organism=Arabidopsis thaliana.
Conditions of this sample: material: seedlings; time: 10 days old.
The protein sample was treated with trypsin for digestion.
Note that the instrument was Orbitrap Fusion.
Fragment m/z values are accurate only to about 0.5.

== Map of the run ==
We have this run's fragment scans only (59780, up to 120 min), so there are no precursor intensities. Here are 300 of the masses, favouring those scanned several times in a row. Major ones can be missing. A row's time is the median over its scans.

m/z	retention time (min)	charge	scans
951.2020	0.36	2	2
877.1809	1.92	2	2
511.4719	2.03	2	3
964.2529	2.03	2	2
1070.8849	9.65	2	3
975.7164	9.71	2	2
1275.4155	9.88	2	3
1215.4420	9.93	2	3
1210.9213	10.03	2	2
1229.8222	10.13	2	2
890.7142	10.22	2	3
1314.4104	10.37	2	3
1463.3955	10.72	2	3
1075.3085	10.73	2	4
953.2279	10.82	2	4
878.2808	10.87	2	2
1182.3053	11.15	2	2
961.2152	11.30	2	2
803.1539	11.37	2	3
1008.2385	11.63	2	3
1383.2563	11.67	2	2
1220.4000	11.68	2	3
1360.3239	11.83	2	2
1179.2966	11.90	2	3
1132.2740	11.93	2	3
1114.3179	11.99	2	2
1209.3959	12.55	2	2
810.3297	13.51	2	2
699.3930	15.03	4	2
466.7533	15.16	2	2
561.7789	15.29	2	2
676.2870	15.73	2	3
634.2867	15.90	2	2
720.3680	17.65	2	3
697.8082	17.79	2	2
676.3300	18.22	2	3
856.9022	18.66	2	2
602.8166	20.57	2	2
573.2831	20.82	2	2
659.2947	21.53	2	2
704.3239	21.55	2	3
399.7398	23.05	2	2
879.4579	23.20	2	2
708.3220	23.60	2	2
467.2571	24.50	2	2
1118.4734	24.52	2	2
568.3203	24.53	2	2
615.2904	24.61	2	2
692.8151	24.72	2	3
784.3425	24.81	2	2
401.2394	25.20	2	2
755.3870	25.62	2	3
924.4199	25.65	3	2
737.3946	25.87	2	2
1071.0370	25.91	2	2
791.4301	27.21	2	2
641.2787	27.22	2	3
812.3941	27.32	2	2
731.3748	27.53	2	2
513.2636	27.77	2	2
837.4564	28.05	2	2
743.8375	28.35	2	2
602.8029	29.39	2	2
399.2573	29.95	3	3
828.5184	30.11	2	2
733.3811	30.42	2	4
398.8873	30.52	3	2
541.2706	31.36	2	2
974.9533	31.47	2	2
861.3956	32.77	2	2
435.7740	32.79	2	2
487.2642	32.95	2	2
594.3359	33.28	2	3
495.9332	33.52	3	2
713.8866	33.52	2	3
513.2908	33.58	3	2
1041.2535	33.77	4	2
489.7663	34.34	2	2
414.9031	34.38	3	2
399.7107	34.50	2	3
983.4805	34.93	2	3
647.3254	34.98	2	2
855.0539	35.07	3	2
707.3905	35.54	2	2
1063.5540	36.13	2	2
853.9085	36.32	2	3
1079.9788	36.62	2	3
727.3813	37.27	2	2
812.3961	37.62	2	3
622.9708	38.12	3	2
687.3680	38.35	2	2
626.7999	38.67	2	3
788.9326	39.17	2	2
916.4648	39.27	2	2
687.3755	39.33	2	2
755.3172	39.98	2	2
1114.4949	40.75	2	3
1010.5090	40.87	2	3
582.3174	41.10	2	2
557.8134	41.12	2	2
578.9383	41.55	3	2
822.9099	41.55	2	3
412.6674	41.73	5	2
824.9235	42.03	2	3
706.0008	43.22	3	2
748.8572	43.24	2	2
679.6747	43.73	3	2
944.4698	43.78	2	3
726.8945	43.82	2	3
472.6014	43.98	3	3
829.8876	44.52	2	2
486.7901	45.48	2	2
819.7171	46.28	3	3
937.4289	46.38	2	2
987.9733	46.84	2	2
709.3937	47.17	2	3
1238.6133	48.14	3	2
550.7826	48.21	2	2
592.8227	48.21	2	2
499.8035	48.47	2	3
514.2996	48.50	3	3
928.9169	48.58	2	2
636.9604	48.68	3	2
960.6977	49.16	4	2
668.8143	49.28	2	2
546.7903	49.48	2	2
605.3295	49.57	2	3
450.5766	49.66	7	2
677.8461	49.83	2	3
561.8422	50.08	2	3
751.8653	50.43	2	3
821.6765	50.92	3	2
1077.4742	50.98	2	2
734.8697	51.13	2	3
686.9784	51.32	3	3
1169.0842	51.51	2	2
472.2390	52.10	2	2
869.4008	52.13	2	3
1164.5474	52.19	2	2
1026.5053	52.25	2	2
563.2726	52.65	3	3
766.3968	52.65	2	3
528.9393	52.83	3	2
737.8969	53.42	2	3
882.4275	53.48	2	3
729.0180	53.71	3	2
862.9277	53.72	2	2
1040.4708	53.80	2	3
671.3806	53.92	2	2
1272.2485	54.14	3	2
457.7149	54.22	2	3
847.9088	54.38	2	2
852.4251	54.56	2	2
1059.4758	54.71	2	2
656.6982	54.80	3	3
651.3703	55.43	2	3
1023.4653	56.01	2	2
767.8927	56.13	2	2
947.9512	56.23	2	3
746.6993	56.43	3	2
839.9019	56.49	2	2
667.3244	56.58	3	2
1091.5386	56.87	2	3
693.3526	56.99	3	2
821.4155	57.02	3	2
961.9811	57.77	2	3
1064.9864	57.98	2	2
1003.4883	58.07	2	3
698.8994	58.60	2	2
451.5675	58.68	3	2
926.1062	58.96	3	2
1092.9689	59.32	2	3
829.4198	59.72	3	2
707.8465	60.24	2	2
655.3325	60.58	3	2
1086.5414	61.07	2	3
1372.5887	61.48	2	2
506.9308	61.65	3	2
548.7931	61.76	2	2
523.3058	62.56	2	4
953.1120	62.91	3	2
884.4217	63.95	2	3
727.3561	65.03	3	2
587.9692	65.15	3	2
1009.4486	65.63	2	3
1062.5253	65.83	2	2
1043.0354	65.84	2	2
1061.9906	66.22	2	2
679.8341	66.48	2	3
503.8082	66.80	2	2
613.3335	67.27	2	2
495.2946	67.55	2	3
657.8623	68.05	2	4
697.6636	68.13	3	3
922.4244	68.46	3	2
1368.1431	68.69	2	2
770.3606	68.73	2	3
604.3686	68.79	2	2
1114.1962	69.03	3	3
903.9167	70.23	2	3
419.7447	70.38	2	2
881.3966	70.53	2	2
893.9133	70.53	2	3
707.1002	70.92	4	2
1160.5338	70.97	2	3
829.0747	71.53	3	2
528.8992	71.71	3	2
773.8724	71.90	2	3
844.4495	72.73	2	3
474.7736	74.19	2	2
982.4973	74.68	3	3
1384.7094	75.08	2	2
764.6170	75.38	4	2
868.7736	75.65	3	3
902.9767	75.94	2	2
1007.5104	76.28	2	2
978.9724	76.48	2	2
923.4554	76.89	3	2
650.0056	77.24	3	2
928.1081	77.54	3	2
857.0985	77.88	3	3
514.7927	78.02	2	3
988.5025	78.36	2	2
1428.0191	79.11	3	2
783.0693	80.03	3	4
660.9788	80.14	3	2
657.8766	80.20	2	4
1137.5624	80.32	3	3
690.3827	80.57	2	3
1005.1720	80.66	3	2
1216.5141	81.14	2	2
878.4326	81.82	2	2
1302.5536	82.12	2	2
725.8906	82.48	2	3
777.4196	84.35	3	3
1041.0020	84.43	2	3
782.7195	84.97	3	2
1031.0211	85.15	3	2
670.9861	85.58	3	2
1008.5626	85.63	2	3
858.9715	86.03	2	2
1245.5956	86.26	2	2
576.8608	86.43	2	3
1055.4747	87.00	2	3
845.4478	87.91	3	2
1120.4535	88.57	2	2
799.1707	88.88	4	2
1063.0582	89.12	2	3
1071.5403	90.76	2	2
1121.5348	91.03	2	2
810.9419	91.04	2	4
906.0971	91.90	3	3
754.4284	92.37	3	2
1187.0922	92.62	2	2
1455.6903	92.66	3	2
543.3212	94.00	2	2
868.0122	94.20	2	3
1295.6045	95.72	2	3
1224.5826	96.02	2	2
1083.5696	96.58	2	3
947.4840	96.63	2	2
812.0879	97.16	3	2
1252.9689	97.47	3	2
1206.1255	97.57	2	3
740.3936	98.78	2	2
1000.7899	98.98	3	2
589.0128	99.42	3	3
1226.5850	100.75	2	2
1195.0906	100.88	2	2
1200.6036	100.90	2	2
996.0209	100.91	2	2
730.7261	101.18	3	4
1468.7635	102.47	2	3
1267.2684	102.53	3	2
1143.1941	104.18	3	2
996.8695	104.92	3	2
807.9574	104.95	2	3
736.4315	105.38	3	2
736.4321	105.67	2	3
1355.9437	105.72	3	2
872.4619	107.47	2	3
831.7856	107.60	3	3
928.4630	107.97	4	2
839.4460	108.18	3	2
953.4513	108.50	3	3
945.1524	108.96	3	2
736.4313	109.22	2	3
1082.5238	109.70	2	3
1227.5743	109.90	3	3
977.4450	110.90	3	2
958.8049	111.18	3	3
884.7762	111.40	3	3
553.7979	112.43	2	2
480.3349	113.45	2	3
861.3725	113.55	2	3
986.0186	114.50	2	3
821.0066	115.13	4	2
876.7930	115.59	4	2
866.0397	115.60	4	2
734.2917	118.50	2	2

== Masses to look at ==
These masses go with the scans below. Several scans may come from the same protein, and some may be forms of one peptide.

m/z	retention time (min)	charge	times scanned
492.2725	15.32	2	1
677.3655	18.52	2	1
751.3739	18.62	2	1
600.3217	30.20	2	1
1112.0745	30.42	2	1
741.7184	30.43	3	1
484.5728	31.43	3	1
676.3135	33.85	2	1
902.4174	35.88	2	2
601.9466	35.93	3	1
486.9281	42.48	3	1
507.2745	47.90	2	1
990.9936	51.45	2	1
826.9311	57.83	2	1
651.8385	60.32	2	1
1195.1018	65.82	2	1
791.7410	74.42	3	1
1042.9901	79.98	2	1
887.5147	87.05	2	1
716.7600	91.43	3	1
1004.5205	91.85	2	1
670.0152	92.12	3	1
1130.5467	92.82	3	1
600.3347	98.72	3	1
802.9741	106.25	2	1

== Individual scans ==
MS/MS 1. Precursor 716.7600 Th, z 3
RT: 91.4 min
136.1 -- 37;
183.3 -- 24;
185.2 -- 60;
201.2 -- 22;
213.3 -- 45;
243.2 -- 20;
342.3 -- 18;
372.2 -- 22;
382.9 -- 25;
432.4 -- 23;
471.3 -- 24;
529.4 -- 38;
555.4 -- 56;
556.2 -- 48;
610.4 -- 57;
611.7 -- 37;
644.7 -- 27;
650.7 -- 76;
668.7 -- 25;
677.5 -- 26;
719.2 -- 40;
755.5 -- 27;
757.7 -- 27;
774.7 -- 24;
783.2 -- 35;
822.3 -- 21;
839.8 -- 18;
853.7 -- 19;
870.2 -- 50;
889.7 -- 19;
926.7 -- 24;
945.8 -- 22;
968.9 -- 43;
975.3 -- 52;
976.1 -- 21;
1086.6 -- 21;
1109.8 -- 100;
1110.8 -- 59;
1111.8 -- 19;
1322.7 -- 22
Interpretation: VLEELQTLLPASVIIPEKR, probability 0.99
Protein: WD repeat-containing protein 26 homolog (WDR26, Q9FNN2)
Ion assignments: {"185.2": "a2", "213.3": "b2", "342.3": "b3", "432.4": "y3", "471.3": "b4", "529.4": "y4", "555.4": "y10^2", "611.7": "y11^2", "668.7": "y12^2", "719.2": "y13^2", "755.5": "y6", "783.2": "y14^2", "839.8": "y15^2", "926.7": "b8", "968.9": "y17^2", "1109.8": "y10", "1110.8": "y10 M+1"}

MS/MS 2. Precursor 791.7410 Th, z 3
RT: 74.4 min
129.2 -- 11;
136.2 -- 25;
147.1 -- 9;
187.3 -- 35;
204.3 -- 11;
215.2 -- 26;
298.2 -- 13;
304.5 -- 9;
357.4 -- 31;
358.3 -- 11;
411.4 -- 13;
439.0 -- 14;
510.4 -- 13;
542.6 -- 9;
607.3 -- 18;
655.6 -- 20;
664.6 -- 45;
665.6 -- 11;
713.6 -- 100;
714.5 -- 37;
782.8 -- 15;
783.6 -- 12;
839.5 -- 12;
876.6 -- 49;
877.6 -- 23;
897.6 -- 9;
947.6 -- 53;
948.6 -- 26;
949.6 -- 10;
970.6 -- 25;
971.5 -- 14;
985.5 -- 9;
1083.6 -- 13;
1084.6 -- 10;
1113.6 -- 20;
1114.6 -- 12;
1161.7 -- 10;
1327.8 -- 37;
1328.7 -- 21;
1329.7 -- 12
Interpretation: TLTSVHEAMLEDVAYPAEIVGK, probability 0.99
Protein: Small ribosomal subunit protein eS7y (RPS7B, Q9M885)
Ion assignments: {"129.2": "y1-H2O", "136.2": "Imm-Y", "147.1": "y1", "187.3": "a2", "204.3": "y2", "215.2": "b2", "298.2": "b3-H2O", "357.4": "y7^2", "439.0": "y8^2", "542.6": "b10^2", "607.3": "b11^2", "655.6": "b12-H2O^2", "664.6": "b12^2", "713.6": "y7", "714.5": "y7 M+1", "839.5": "b8", "876.6": "y8", "877.6": "y8 M+1", "947.6": "y9", "948.6": "y9 M+1", "970.6": "b9", "971.5": "b9 M+1", "1083.6": "b10", "1084.6": "b10 M+1", "1161.7": "y11", "1327.8": "b12", "1328.7": "b12 M+1"}

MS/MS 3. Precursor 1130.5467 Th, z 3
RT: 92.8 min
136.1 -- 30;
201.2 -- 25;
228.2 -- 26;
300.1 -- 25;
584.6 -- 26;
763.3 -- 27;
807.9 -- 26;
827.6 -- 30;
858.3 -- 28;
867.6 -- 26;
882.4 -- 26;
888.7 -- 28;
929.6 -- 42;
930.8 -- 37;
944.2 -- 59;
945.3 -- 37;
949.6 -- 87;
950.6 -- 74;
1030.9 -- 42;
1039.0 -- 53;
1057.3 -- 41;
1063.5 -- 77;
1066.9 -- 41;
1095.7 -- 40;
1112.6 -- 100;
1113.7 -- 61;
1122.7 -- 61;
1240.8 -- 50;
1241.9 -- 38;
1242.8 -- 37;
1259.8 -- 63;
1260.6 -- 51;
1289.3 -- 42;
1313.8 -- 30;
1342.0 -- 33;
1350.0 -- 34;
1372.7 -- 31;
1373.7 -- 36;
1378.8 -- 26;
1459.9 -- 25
Interpretation: AALNAVDDGHAGLQGLGGDATLLFYGTEEATEGR, probability 0.60
Protein: 1,4-dihydroxy-2-naphthoyl-CoA synthase, peroxisomal (MENB, Q8GYN9), if the peptide is right
Ion assignments: {"136.1": "Imm-Y", "228.2": "a3", "827.6": "b9", "858.3": "b19-H2O^2", "944.2": "y18^2", "949.6": "y9", "1057.3": "b23-H2O^2", "1112.6": "y10", "1113.7": "y10 M+1", "1240.8": "b26-H2O^2", "1259.8": "y11", "1260.6": "y11 M+1", "1372.7": "y12", "1373.7": "b15-NH3"}

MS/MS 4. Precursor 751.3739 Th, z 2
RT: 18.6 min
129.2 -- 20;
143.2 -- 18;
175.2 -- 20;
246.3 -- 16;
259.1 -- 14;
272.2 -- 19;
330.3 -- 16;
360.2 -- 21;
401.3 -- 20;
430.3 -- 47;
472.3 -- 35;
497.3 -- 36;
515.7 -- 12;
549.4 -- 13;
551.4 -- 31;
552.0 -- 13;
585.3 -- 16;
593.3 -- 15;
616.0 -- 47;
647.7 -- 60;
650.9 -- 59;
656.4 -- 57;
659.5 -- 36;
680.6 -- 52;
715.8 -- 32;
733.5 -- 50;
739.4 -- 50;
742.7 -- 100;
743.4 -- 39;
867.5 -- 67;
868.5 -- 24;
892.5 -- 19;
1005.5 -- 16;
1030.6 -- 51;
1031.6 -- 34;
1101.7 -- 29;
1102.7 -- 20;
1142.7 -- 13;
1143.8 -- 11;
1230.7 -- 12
Interpretation: AAEEAYKELHNAR, probability 0.99
Protein: Uncharacterized protein At5g49945 (At5g49945, Q94CC0)
Ion assignments: {"143.2": "b2", "175.2": "y1", "246.3": "y2", "272.2": "b3", "360.2": "y3", "401.3": "b4", "472.3": "b5", "497.3": "y4", "551.4": "y9^2", "593.3": "y5-NH3", "616.0": "y10^2", "680.6": "y11^2", "715.8": "y12^2", "739.4": "y6", "742.7": "precursor-H2O^2", "867.5": "y7", "868.5": "y7 M+1", "892.5": "b8", "1005.5": "b9", "1030.6": "y8", "1031.6": "y8 M+1", "1101.7": "y9", "1102.7": "y9 M+1", "1142.7": "b10", "1143.8": "b10 M+1", "1230.7": "y10"}

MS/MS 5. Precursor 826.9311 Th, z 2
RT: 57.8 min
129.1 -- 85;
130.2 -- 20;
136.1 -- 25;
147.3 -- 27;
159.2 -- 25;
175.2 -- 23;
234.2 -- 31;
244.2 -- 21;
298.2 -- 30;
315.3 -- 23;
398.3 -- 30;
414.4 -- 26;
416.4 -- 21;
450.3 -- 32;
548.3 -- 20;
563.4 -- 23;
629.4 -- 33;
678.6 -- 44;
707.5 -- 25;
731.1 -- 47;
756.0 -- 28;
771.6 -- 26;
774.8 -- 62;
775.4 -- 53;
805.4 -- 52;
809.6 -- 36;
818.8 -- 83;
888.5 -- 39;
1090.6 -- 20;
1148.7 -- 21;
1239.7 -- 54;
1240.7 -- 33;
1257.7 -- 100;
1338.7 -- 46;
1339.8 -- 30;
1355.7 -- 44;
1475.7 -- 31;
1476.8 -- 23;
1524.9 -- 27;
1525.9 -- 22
Interpretation: KWVSEEFALISESK, probability 0.99
Protein: Uncharacterized protein At5g49945 (At5g49945, Q94CC0)
Ion assignments: {"129.1": "y1-H2O", "147.3": "y1", "159.2": "Imm-W", "234.2": "y2", "298.2": "b2-NH3", "315.3": "b2", "414.4": "b3", "450.3": "y4", "563.4": "y5", "888.5": "b7-H2O", "1090.6": "b9", "1239.7": "y11", "1240.7": "y11 M+1", "1338.7": "y12", "1339.8": "y12 M+1", "1524.9": "y13", "1525.9": "y13 M+1"}

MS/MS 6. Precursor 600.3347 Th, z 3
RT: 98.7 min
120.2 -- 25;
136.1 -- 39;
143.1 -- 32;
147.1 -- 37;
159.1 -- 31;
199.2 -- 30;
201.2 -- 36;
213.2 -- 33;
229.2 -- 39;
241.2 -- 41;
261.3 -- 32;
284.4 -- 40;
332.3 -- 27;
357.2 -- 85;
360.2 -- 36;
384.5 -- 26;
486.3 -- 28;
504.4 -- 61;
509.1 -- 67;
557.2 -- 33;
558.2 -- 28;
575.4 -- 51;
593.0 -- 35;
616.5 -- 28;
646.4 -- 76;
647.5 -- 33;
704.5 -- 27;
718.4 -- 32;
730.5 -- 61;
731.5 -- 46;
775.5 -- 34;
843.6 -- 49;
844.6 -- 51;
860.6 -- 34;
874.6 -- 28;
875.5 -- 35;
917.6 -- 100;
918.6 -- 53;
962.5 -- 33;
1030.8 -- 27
Interpretation: none found

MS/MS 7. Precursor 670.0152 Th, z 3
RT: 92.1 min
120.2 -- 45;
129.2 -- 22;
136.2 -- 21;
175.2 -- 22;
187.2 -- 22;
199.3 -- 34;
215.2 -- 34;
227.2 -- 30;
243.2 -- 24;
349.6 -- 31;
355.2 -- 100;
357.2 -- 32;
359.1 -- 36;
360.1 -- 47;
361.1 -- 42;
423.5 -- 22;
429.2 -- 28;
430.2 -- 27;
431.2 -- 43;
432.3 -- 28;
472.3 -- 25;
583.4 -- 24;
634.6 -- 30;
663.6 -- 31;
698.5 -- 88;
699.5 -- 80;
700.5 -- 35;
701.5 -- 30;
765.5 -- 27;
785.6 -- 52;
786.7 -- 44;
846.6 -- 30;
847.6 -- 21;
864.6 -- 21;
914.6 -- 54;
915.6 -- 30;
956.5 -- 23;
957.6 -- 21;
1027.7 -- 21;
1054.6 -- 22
Interpretation: NFSM(+15.99)LGVSELEDSPLLLK, probability 0.90
Protein: Uncharacterized protein At5g49945 (At5g49945, Q94CC0)
Ion assignments: {"120.2": "Imm-F", "129.2": "y1-H2O", "175.2": "b3^2", "187.2": "y3^2", "243.2": "y2-NH3", "583.4": "y5", "765.5": "b7", "785.6": "y7", "914.6": "y8", "915.6": "y8 M+1", "1027.7": "y9"}

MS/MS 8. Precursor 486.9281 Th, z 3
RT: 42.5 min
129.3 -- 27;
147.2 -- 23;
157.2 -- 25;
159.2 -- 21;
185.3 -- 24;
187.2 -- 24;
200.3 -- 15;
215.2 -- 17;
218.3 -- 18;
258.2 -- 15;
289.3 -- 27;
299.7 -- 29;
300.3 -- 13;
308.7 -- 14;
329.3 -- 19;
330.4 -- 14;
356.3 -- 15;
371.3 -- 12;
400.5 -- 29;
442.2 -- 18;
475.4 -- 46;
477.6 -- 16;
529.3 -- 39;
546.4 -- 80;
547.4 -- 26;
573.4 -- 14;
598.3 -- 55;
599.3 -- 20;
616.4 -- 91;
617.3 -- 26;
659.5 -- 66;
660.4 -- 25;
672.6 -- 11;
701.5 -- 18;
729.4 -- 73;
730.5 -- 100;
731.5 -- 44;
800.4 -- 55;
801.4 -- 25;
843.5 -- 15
Interpretation: RENESLALAWAAK, probability 0.99
Protein: Uncharacterized protein At5g49945 (At5g49945, Q94CC0)
Ion assignments: {"129.3": "a1 or y1-H2O", "147.2": "y1", "159.2": "Imm-W", "218.3": "y2", "258.2": "a2", "289.3": "y3", "308.7": "b5^2", "356.3": "b6-H2O^2", "475.4": "y4", "529.3": "b4", "546.4": "y5", "547.4": "y5 M+1", "598.3": "b5-H2O", "616.4": "b5", "617.3": "b5 M+1", "659.5": "y6", "660.4": "y6 M+1", "729.4": "b6", "730.5": "y7", "731.5": "y7 M+1", "800.4": "b7", "801.4": "b7 M+1", "843.5": "y8"}

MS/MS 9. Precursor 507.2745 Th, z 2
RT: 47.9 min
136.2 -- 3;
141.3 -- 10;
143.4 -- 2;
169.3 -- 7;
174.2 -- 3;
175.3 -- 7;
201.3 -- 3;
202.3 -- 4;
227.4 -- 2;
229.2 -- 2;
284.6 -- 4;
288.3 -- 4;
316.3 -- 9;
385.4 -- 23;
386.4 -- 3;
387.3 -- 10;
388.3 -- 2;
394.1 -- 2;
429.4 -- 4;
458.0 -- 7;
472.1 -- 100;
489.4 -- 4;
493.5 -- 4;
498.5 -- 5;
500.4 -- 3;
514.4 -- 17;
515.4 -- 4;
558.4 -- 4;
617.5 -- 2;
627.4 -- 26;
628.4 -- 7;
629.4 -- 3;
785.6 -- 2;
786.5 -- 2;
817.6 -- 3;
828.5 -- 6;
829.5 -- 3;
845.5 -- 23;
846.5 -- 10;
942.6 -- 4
Interpretation: VERDEPIR, probability 0.99
Protein: DUF1262 family protein (DUF1262) (C24_LOCUS5022, A0A5S9WSS8)
Ion assignments: {"175.3": "y1", "201.3": "a2", "229.2": "b2", "288.3": "y2", "385.4": "y3 or b3", "458.0": "y7^2", "498.5": "precursor-H2O^2", "500.4": "b4", "514.4": "y4", "515.4": "y4 M+1", "785.6": "y6"}

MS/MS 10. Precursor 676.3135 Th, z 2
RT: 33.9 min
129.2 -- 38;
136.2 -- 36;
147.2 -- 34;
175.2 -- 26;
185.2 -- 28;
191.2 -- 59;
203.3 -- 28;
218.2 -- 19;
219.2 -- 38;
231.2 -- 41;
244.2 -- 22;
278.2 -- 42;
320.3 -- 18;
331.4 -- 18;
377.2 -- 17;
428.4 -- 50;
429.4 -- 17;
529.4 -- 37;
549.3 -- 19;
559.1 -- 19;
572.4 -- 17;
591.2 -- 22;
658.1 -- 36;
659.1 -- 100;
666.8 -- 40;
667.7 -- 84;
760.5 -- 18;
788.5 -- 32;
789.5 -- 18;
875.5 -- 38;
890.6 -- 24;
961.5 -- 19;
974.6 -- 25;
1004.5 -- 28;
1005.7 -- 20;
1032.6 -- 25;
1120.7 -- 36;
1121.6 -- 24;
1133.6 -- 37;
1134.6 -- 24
Interpretation: AFEEDC(+57.02)ATPIAK, probability 0.99
Protein: Hexokinase-2 (HXK2, P93834)
Ion assignments: {"129.2": "y1-H2O", "147.2": "y1", "191.2": "a2", "218.2": "y2", "219.2": "b2", "320.3": "a3", "331.4": "y3", "428.4": "y4", "429.4": "y4 M+1", "529.4": "y5", "667.7": "precursor-H2O^2", "760.5": "y7", "875.5": "y8", "1004.5": "y9", "1005.7": "y9 M+1", "1133.6": "y10", "1134.6": "b10"}

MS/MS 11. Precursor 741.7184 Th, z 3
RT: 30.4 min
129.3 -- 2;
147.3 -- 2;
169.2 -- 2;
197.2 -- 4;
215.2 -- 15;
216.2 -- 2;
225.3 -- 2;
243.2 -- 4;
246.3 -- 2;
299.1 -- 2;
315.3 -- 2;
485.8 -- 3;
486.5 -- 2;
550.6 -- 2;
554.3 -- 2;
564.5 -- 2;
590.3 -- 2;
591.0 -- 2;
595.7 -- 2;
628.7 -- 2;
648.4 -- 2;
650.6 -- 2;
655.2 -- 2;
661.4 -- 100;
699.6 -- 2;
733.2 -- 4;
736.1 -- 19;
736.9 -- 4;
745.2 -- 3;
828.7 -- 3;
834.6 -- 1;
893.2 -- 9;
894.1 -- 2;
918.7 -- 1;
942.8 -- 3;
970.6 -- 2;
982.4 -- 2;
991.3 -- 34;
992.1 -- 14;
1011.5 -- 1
Interpretation: EIPVEEVKAEEPAKTEEPAK, probability 0.90
Protein: Plasma membrane-associated cation-binding protein 1 (PCAP1, Q96262)
Ion assignments: {"215.2": "a2", "243.2": "b2", "315.3": "y3", "485.8": "y9^2", "550.6": "y10^2", "661.4": "y18^3", "736.1": "precursor-H2O^3", "828.7": "y15^2", "893.2": "y16^2", "942.8": "y17^2", "991.3": "y18^2"}

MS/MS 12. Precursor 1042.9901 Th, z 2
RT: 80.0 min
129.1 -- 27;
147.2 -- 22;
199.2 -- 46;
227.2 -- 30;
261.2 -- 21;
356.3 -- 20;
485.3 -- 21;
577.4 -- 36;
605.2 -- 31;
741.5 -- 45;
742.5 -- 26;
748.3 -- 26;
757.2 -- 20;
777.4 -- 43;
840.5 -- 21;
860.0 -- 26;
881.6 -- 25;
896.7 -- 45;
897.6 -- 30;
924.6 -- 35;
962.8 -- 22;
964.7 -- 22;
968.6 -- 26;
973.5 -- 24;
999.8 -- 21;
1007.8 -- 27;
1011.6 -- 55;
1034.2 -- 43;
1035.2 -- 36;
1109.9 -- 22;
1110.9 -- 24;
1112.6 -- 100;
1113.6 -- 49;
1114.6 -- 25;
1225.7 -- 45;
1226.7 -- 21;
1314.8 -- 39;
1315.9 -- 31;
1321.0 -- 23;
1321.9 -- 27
Interpretation: LIEEEDMITSFSLSNDNK, probability 0.99
Protein: WD repeat-containing protein 26 homolog (WDR26, Q9FNN2)
Ion assignments: {"129.1": "y1-H2O", "147.2": "y1", "199.2": "a2", "227.2": "b2", "261.2": "y2", "356.3": "b3", "485.3": "b4", "577.4": "y5", "777.4": "y7", "924.6": "y8", "973.5": "b8", "1011.6": "y9", "1034.2": "precursor-H2O^2", "1112.6": "y10", "1113.6": "y10 M+1", "1225.7": "y11", "1226.7": "y11 M+1"}

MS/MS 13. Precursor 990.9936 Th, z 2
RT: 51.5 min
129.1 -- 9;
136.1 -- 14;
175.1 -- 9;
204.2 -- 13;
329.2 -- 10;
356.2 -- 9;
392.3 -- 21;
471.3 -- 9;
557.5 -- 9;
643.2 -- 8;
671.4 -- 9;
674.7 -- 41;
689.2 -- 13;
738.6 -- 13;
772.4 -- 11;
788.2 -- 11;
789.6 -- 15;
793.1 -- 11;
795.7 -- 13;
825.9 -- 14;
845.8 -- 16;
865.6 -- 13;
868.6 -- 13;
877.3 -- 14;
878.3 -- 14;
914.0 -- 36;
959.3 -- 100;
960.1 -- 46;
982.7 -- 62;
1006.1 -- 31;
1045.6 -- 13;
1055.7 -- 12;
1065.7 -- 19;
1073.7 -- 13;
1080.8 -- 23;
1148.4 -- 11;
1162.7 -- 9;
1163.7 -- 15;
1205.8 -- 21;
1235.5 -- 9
Interpretation: DLYINQAVQM(+15.99)DISGNRK, probability 0.90
Protein: Small ribosomal subunit protein eS7y (RPS7B, Q9M885)
Ion assignments: {"136.1": "Imm-Y", "392.3": "b3", "674.7": "y6", "772.4": "y7-NH3", "789.6": "y7", "795.7": "y14^2", "877.3": "y15^2", "1045.6": "b9", "1163.7": "y10"}

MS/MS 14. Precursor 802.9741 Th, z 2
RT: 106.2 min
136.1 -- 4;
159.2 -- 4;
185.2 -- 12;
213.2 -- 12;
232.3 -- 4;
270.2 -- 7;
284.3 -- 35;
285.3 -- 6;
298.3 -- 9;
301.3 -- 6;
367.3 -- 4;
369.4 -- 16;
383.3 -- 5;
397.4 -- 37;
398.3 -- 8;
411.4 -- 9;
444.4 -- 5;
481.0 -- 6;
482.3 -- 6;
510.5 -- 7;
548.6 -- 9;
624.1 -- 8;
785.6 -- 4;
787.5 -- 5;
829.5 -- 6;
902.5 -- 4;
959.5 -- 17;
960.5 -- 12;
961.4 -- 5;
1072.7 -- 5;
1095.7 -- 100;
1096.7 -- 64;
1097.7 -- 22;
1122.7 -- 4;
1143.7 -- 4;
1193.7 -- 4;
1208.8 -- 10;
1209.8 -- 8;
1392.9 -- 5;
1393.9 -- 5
Interpretation: LVALIPYYIDLVGR, probability 0.90
Protein: Uncharacterized protein At5g49945 (At5g49945, Q94CC0)
Ion assignments: {"136.1": "Imm-Y", "185.2": "a2", "213.2": "b2", "232.3": "y2", "284.3": "b3", "369.4": "a4", "397.4": "b4", "398.3": "b4 M+1", "444.4": "y4", "482.3": "a5", "510.5": "b5", "548.6": "y9^2", "1095.7": "y9", "1096.7": "y9 M+1", "1143.7": "b10-H2O", "1208.8": "y10", "1209.8": "y10 M+1", "1392.9": "y12", "1393.9": "y12 M+1"}

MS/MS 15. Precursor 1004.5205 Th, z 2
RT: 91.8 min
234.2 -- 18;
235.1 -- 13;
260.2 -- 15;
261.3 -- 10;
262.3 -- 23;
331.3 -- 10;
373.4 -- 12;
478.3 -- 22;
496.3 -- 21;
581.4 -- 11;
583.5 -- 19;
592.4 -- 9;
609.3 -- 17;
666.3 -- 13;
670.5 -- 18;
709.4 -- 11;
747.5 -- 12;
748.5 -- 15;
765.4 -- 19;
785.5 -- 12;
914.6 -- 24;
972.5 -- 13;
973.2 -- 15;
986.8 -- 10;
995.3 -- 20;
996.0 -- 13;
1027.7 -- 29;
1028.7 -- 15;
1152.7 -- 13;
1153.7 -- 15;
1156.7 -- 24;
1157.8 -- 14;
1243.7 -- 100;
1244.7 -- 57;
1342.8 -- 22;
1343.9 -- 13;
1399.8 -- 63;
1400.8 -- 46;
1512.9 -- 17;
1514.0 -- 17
Same neutral mass as scan 7, at another charge and at about the same time. The peaks in common include scan 7's b7, y5, y7, y8 and y9.
Interpretation: NFSM(+15.99)LGVSELEDSPLLLK, probability 0.99
Protein: Uncharacterized protein At5g49945 (At5g49945, Q94CC0)
Ion assignments: {"234.2": "a2", "260.2": "y2", "262.3": "b2", "331.3": "b3-H2O", "373.4": "y3", "478.3": "b4-H2O", "496.3": "b4", "581.4": "a5", "583.5": "y5", "592.4": "b5-NH3", "609.3": "b5", "666.3": "b6", "670.5": "y6", "747.5": "b7-H2O", "748.5": "b7-NH3", "765.4": "b7", "785.5": "y7", "914.6": "y8", "1027.7": "y9", "1028.7": "y9 M+1", "1156.7": "y10", "1157.8": "y10 M+1", "1243.7": "y11", "1244.7": "y11 M+1", "1342.8": "y12", "1343.9": "y12 M+1", "1399.8": "y13", "1400.8": "y13 M+1", "1512.9": "y14", "1514.0": "y14 M+1"}

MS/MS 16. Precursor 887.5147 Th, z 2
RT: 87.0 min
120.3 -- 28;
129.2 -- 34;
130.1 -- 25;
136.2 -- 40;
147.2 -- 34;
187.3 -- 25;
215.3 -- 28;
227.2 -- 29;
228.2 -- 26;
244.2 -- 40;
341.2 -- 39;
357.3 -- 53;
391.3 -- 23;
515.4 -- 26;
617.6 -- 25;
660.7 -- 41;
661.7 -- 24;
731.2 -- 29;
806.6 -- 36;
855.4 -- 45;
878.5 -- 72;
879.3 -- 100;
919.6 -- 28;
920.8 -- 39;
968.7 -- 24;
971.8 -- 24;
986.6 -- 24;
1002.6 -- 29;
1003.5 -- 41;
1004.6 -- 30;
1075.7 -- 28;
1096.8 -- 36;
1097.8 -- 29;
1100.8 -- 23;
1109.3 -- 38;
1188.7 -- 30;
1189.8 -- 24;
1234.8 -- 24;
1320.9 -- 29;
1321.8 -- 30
Interpretation: (+42.01)-ALNLSHQLGVLAGTPIK, probability 0.99
Protein: Beta-amylase 1, chloroplastic (BAM1, Q9LIR6)
Ion assignments: {"129.2": "y1-H2O", "147.2": "y1", "227.2": "b2", "341.2": "b3", "357.3": "y3", "515.4": "y5", "617.6": "y12^2", "806.6": "b7", "878.5": "precursor-H2O^2", "919.6": "b8", "968.7": "y10", "1075.7": "b10", "1096.8": "y11", "1097.8": "y11 M+1", "1188.7": "b11", "1189.8": "b11 M+1", "1320.9": "y13", "1321.8": "y13 M+1"}

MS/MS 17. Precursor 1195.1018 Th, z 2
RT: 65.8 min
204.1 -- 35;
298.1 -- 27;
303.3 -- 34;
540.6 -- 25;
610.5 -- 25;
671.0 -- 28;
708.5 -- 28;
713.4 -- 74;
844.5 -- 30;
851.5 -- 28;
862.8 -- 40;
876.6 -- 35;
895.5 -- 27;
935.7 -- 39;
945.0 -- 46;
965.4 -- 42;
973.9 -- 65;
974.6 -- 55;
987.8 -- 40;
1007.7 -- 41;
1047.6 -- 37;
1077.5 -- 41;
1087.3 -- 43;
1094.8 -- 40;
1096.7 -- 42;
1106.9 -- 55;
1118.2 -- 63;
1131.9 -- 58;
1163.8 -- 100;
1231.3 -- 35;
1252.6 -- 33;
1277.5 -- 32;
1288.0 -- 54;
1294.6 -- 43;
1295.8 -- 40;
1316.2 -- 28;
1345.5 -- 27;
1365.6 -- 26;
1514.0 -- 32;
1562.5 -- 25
Compared with scan 2, the neutral mass is about 15.99 Da heavier. The peaks in common include that scan's y2, y7 and y8.
Interpretation: TLTSVHEAM(+15.99)LEDVAYPAEIVGK, probability 0.90
Protein: Small ribosomal subunit protein eS7y (RPS7B, Q9M885)
Ion assignments: {"204.1": "y2", "298.1": "b3-H2O", "303.3": "y3", "713.4": "y7", "876.6": "y8", "945.0": "y17^2", "987.8": "b18^2"}

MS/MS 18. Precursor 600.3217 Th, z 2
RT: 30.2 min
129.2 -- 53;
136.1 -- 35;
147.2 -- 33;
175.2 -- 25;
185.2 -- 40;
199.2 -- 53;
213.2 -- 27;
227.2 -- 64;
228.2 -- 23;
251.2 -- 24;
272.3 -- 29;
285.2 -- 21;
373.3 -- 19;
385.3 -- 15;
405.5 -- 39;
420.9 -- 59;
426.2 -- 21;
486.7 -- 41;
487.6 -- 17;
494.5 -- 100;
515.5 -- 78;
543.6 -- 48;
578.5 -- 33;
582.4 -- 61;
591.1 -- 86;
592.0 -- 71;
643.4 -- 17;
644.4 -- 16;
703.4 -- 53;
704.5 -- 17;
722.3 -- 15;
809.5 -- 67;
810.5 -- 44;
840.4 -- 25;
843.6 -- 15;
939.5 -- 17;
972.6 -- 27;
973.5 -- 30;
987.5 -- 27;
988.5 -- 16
Interpretation: LVFHC(+57.02)GITPR, probability 0.99
Protein: CCR4-NOT transcription complex subunit 11 (NOT11, B4F7N8)
Ion assignments: {"175.2": "y1", "185.2": "a2", "213.2": "b2", "272.3": "y2", "373.3": "y3", "420.9": "y7^2", "494.5": "y8^2", "591.1": "precursor-H2O^2", "703.4": "y6", "704.5": "y6 M+1", "809.5": "b7-H2O", "810.5": "b7-H2O M+1", "840.4": "y7", "987.5": "y8", "988.5": "y8 M+1"}

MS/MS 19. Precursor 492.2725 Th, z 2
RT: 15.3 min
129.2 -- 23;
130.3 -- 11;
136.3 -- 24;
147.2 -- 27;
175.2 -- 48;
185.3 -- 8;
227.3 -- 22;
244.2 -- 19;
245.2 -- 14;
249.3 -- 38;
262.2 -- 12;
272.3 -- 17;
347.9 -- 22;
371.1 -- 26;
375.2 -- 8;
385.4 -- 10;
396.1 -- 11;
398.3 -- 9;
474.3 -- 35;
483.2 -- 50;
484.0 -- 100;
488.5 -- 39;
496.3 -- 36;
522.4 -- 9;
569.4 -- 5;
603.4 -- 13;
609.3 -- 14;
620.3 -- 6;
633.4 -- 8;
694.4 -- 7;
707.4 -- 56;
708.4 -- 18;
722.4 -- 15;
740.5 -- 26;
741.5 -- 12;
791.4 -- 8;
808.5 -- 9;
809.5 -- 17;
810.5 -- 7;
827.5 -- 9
Interpretation: SRHDLISR, probability 0.99
Protein: Uncharacterized protein At5g49945 (At5g49945, Q94CC0)
Ion assignments: {"175.2": "y1", "227.3": "b2-NH3", "244.2": "b2", "262.2": "y2", "375.2": "y3", "483.2": "precursor-H2O^2", "488.5": "y4", "496.3": "b4", "603.4": "y5", "609.3": "b5", "694.4": "a6", "722.4": "b6", "740.5": "y6", "741.5": "y6 M+1", "791.4": "b7-H2O", "809.5": "b7", "810.5": "b7 M+1"}

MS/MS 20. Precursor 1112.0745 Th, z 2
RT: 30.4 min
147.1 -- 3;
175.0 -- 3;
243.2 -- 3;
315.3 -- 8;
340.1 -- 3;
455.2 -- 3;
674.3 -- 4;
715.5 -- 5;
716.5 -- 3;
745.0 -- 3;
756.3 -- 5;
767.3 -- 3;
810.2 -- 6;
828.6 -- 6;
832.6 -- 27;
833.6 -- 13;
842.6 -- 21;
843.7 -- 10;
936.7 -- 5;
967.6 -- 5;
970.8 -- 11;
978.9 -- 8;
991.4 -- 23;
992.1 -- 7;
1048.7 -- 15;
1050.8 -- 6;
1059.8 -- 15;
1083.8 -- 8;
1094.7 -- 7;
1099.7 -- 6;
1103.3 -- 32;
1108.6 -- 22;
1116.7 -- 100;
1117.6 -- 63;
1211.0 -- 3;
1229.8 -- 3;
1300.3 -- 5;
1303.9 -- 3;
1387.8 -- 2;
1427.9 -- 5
Same neutral mass as scan 11, at another charge and at about the same time. Recurring here: that scan's b2, y3, y15^2 and y18^2.
Interpretation: EIPVEEVKAEEPAKTEEPAK, probability 0.90
Protein: Plasma membrane-associated cation-binding protein 1 (PCAP1, Q96262)
Ion assignments: {"147.1": "y1", "243.2": "b2", "315.3": "y3", "674.3": "y6", "828.6": "y15^2", "967.6": "a9", "970.8": "y9", "978.9": "b9-NH3", "991.4": "y18^2", "1099.7": "y10", "1103.3": "precursor-H2O^2", "1427.9": "y13"}

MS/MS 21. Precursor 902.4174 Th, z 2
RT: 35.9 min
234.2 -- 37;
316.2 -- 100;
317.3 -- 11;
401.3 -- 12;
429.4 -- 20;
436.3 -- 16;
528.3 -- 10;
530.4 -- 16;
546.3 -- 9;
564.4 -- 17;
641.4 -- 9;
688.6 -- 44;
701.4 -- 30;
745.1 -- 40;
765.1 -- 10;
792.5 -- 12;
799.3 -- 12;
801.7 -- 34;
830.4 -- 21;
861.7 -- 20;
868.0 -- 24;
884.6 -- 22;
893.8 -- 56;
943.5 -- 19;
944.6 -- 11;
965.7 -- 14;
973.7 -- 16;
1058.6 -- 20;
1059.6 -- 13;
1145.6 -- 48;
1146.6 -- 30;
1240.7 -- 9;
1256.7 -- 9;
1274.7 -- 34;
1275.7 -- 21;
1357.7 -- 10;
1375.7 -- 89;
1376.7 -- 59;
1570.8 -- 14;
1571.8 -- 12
Interpretation: SDLITESDLEHQSDSK, probability 0.99
Protein: Uncharacterized protein At5g49945 (At5g49945, Q94CC0)
Ion assignments: {"234.2": "y2", "316.2": "b3", "401.3": "a4", "429.4": "b4", "436.3": "y4", "530.4": "b5", "546.3": "y5-H2O", "564.4": "y5", "641.4": "b6-H2O", "688.6": "y12^2", "701.4": "y6", "745.1": "y13^2", "792.5": "y14-H2O^2", "801.7": "y14^2", "830.4": "y7", "893.8": "precursor-H2O^2", "943.5": "y8", "944.6": "y8 M+1", "1058.6": "y9", "1059.6": "y9 M+1", "1145.6": "y10", "1146.6": "y10 M+1", "1240.7": "b11", "1256.7": "y11-H2O", "1274.7": "y11", "1275.7": "y11 M+1", "1357.7": "y12-H2O", "1375.7": "y12", "1376.7": "y12 M+1", "1570.8": "b14", "1571.8": "b14 M+1"}

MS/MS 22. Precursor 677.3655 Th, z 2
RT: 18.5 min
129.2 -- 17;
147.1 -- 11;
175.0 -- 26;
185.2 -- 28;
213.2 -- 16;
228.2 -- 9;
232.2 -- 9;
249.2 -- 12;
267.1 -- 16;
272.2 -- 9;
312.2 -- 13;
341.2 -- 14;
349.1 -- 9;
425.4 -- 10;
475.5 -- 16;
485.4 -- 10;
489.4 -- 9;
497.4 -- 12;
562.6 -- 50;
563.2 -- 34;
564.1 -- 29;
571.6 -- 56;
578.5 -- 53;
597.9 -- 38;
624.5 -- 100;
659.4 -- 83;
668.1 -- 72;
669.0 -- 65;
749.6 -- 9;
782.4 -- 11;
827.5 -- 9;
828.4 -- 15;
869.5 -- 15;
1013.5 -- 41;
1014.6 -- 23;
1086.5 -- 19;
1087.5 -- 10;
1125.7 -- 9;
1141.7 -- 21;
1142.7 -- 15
Interpretation: LVQGSSSNGVIHR, probability 0.99
Protein: WD repeat-containing protein 26 homolog (WDR26, Q9FNN2)
Ion assignments: {"175.0": "y1", "185.2": "a2", "213.2": "b2", "312.2": "y2", "341.2": "b3", "425.4": "y3", "485.4": "b5", "563.2": "y5-H2O", "571.6": "y11^2", "659.4": "b7", "668.1": "precursor-H2O^2", "782.4": "y7", "869.5": "y8", "1013.5": "y10", "1014.6": "y10 M+1", "1141.7": "y11", "1142.7": "y11 M+1"}

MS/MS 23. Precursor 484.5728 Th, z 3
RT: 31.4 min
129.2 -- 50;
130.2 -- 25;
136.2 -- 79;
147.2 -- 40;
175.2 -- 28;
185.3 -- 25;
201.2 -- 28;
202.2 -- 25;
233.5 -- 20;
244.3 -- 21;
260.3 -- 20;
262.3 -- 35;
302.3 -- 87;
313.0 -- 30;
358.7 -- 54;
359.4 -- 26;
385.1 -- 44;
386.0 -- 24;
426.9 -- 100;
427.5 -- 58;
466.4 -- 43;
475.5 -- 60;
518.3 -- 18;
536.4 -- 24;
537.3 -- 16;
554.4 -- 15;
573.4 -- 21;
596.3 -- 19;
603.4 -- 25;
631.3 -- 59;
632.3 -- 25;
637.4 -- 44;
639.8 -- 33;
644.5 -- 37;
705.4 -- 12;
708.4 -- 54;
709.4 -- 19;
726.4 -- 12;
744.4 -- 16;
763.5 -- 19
Interpretation: YC(+57.02)HGLLATM(+15.99)ELK, probability 0.99
Protein: Uncharacterized protein At5g49945 (At5g49945, Q94CC0)
Ion assignments: {"129.2": "y1-H2O", "136.2": "Imm-Y", "147.2": "y1", "260.3": "y2", "518.3": "b4", "536.4": "y4", "603.4": "a5", "631.3": "b5", "632.3": "b5 M+1", "637.4": "y5", "644.5": "b11-H2O^2 or y11^2", "708.4": "y6", "709.4": "y6 M+1", "726.4": "b6-H2O", "744.4": "b6"}

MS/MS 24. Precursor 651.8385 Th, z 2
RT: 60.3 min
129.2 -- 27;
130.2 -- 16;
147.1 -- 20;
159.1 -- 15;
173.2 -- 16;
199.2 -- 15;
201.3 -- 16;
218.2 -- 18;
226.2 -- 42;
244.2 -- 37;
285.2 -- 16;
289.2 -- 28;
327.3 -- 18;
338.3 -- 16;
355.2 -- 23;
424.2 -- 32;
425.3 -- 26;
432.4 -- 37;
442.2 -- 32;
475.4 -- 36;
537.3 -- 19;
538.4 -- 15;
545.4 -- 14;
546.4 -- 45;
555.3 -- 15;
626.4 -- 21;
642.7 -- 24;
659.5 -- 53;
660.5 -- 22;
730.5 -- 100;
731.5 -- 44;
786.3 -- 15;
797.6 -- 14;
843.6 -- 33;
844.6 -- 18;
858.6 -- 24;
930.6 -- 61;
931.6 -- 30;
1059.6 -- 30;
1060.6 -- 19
Relative to scan 8, the neutral mass is about 156.10 Da lighter. Recurring here: that scan's y1, y2, y3, y4, y5, y6, y7 and y8.
Interpretation: ENESLALAWAAK, probability 0.99
Protein: Uncharacterized protein At5g49945 (At5g49945, Q94CC0)
Ion assignments: {"129.2": "y1-H2O", "147.1": "y1", "159.1": "Imm-W", "201.3": "y2-NH3", "218.2": "y2", "226.2": "b2-H2O", "244.2": "b2", "289.2": "y3", "355.2": "b3-H2O", "442.2": "b4-H2O", "475.4": "y4", "545.4": "a5", "546.4": "y5", "555.3": "b5-H2O", "626.4": "b6-H2O", "659.5": "y6", "660.5": "y6 M+1", "730.5": "y7", "731.5": "y7 M+1", "843.6": "y8", "844.6": "y8 M+1", "930.6": "y9", "931.6": "y9 M+1", "1059.6": "y10", "1060.6": "y10 M+1"}

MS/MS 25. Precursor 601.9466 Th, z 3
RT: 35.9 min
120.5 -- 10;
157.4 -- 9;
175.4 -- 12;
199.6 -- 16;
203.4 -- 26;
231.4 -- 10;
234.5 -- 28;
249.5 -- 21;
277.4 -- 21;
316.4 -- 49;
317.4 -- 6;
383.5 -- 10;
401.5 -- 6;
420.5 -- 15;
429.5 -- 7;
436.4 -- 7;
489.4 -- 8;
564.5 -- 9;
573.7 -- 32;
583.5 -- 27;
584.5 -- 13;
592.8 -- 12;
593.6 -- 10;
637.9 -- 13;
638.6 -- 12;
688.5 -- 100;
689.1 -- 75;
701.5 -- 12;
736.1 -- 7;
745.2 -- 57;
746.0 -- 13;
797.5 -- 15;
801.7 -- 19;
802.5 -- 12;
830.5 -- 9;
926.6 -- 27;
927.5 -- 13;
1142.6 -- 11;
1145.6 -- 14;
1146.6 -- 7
The same neutral mass as scan 21, at another charge and at about the same time. Recurring here: that scan's y4, y5, y6, y7, y10, y12^2, y13^2 and y14^2.
Interpretation: SDLITESDLEHQSDSK, probability 0.99
Protein: Uncharacterized protein At5g49945 (At5g49945, Q94CC0)
Ion assignments: {"175.4": "y3^2 or a2", "203.4": "b2", "234.5": "y2", "316.4": "b3", "401.5": "a4", "429.5": "b4", "436.4": "y4", "564.5": "y5", "573.7": "y10^2", "637.9": "y11^2", "688.5": "y12^2", "701.5": "y6", "736.1": "y13-H2O^2", "745.2": "y13^2", "801.7": "y14^2", "830.5": "y7", "1145.6": "y10", "1146.6": "y10 M+1"}

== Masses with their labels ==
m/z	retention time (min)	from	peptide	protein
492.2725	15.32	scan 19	SRHDLISR	At5g49945
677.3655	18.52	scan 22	LVQGSSSNGVIHR	WDR26
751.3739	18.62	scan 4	AAEEAYKELHNAR	At5g49945
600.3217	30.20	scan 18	LVFHC(+57.02)GITPR	NOT11
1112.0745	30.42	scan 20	EIPVEEVKAEEPAKTEEPAK	PCAP1
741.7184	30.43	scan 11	EIPVEEVKAEEPAKTEEPAK	PCAP1
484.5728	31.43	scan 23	YC(+57.02)HGLLATM(+15.99)ELK	At5g49945
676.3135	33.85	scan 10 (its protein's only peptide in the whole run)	AFEEDC(+57.02)ATPIAK	HXK2 (rests on one peptide)
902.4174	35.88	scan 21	SDLITESDLEHQSDSK	At5g49945
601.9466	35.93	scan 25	SDLITESDLEHQSDSK	At5g49945
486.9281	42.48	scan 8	RENESLALAWAAK	At5g49945
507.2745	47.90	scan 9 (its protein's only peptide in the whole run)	VERDEPIR	DUF1262 family protein (DUF1262) (A0A5S9WSS8) (rests on one peptide)
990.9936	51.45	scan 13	DLYINQAVQM(+15.99)DISGNRK	RPS7B
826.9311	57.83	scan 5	KWVSEEFALISESK	At5g49945
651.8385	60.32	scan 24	ENESLALAWAAK	At5g49945
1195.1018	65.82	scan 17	TLTSVHEAM(+15.99)LEDVAYPAEIVGK	RPS7B
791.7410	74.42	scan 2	TLTSVHEAMLEDVAYPAEIVGK	RPS7B
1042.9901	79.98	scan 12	LIEEEDMITSFSLSNDNK	WDR26
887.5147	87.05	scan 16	(+42.01)-ALNLSHQLGVLAGTPIK	BAM1
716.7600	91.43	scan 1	VLEELQTLLPASVIIPEKR	WDR26
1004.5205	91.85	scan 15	NFSM(+15.99)LGVSELEDSPLLLK	At5g49945
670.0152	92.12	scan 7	NFSM(+15.99)LGVSELEDSPLLLK	At5g49945
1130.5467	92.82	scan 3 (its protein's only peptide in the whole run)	AALNAVDDGHAGLQGLGGDATLLFYGTEEATEGR (uncertain)	MENB, if the peptide is right (rests on one peptide)
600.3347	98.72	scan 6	unknown	-
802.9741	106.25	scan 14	LVALIPYYIDLVGR	At5g49945

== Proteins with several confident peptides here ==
- Scans 1, 12 and 22: 3 peptides of WD repeat-containing protein 26 homolog (WDR26, Q9FNN2). These scans cover residues 205-223, 439-456 and 573-585 of its 589 residues.
- Scans 2, 13 and 17: 2 peptides of Small ribosomal subunit protein eS7y (RPS7B, Q9M885). These scans cover residues 43-59 and 118-139 of its 191 residues.
- Scans 4, 5, 7, 8, 14, 15, 19, 21, 23, 24 and 25: 9 peptides of Uncharacterized protein At5g49945 (At5g49945, Q94CC0). These scans cover residues 74-89, 175-187, 198-215, 230-249, 309-322, 385-398 and 416-428 of its 480 residues.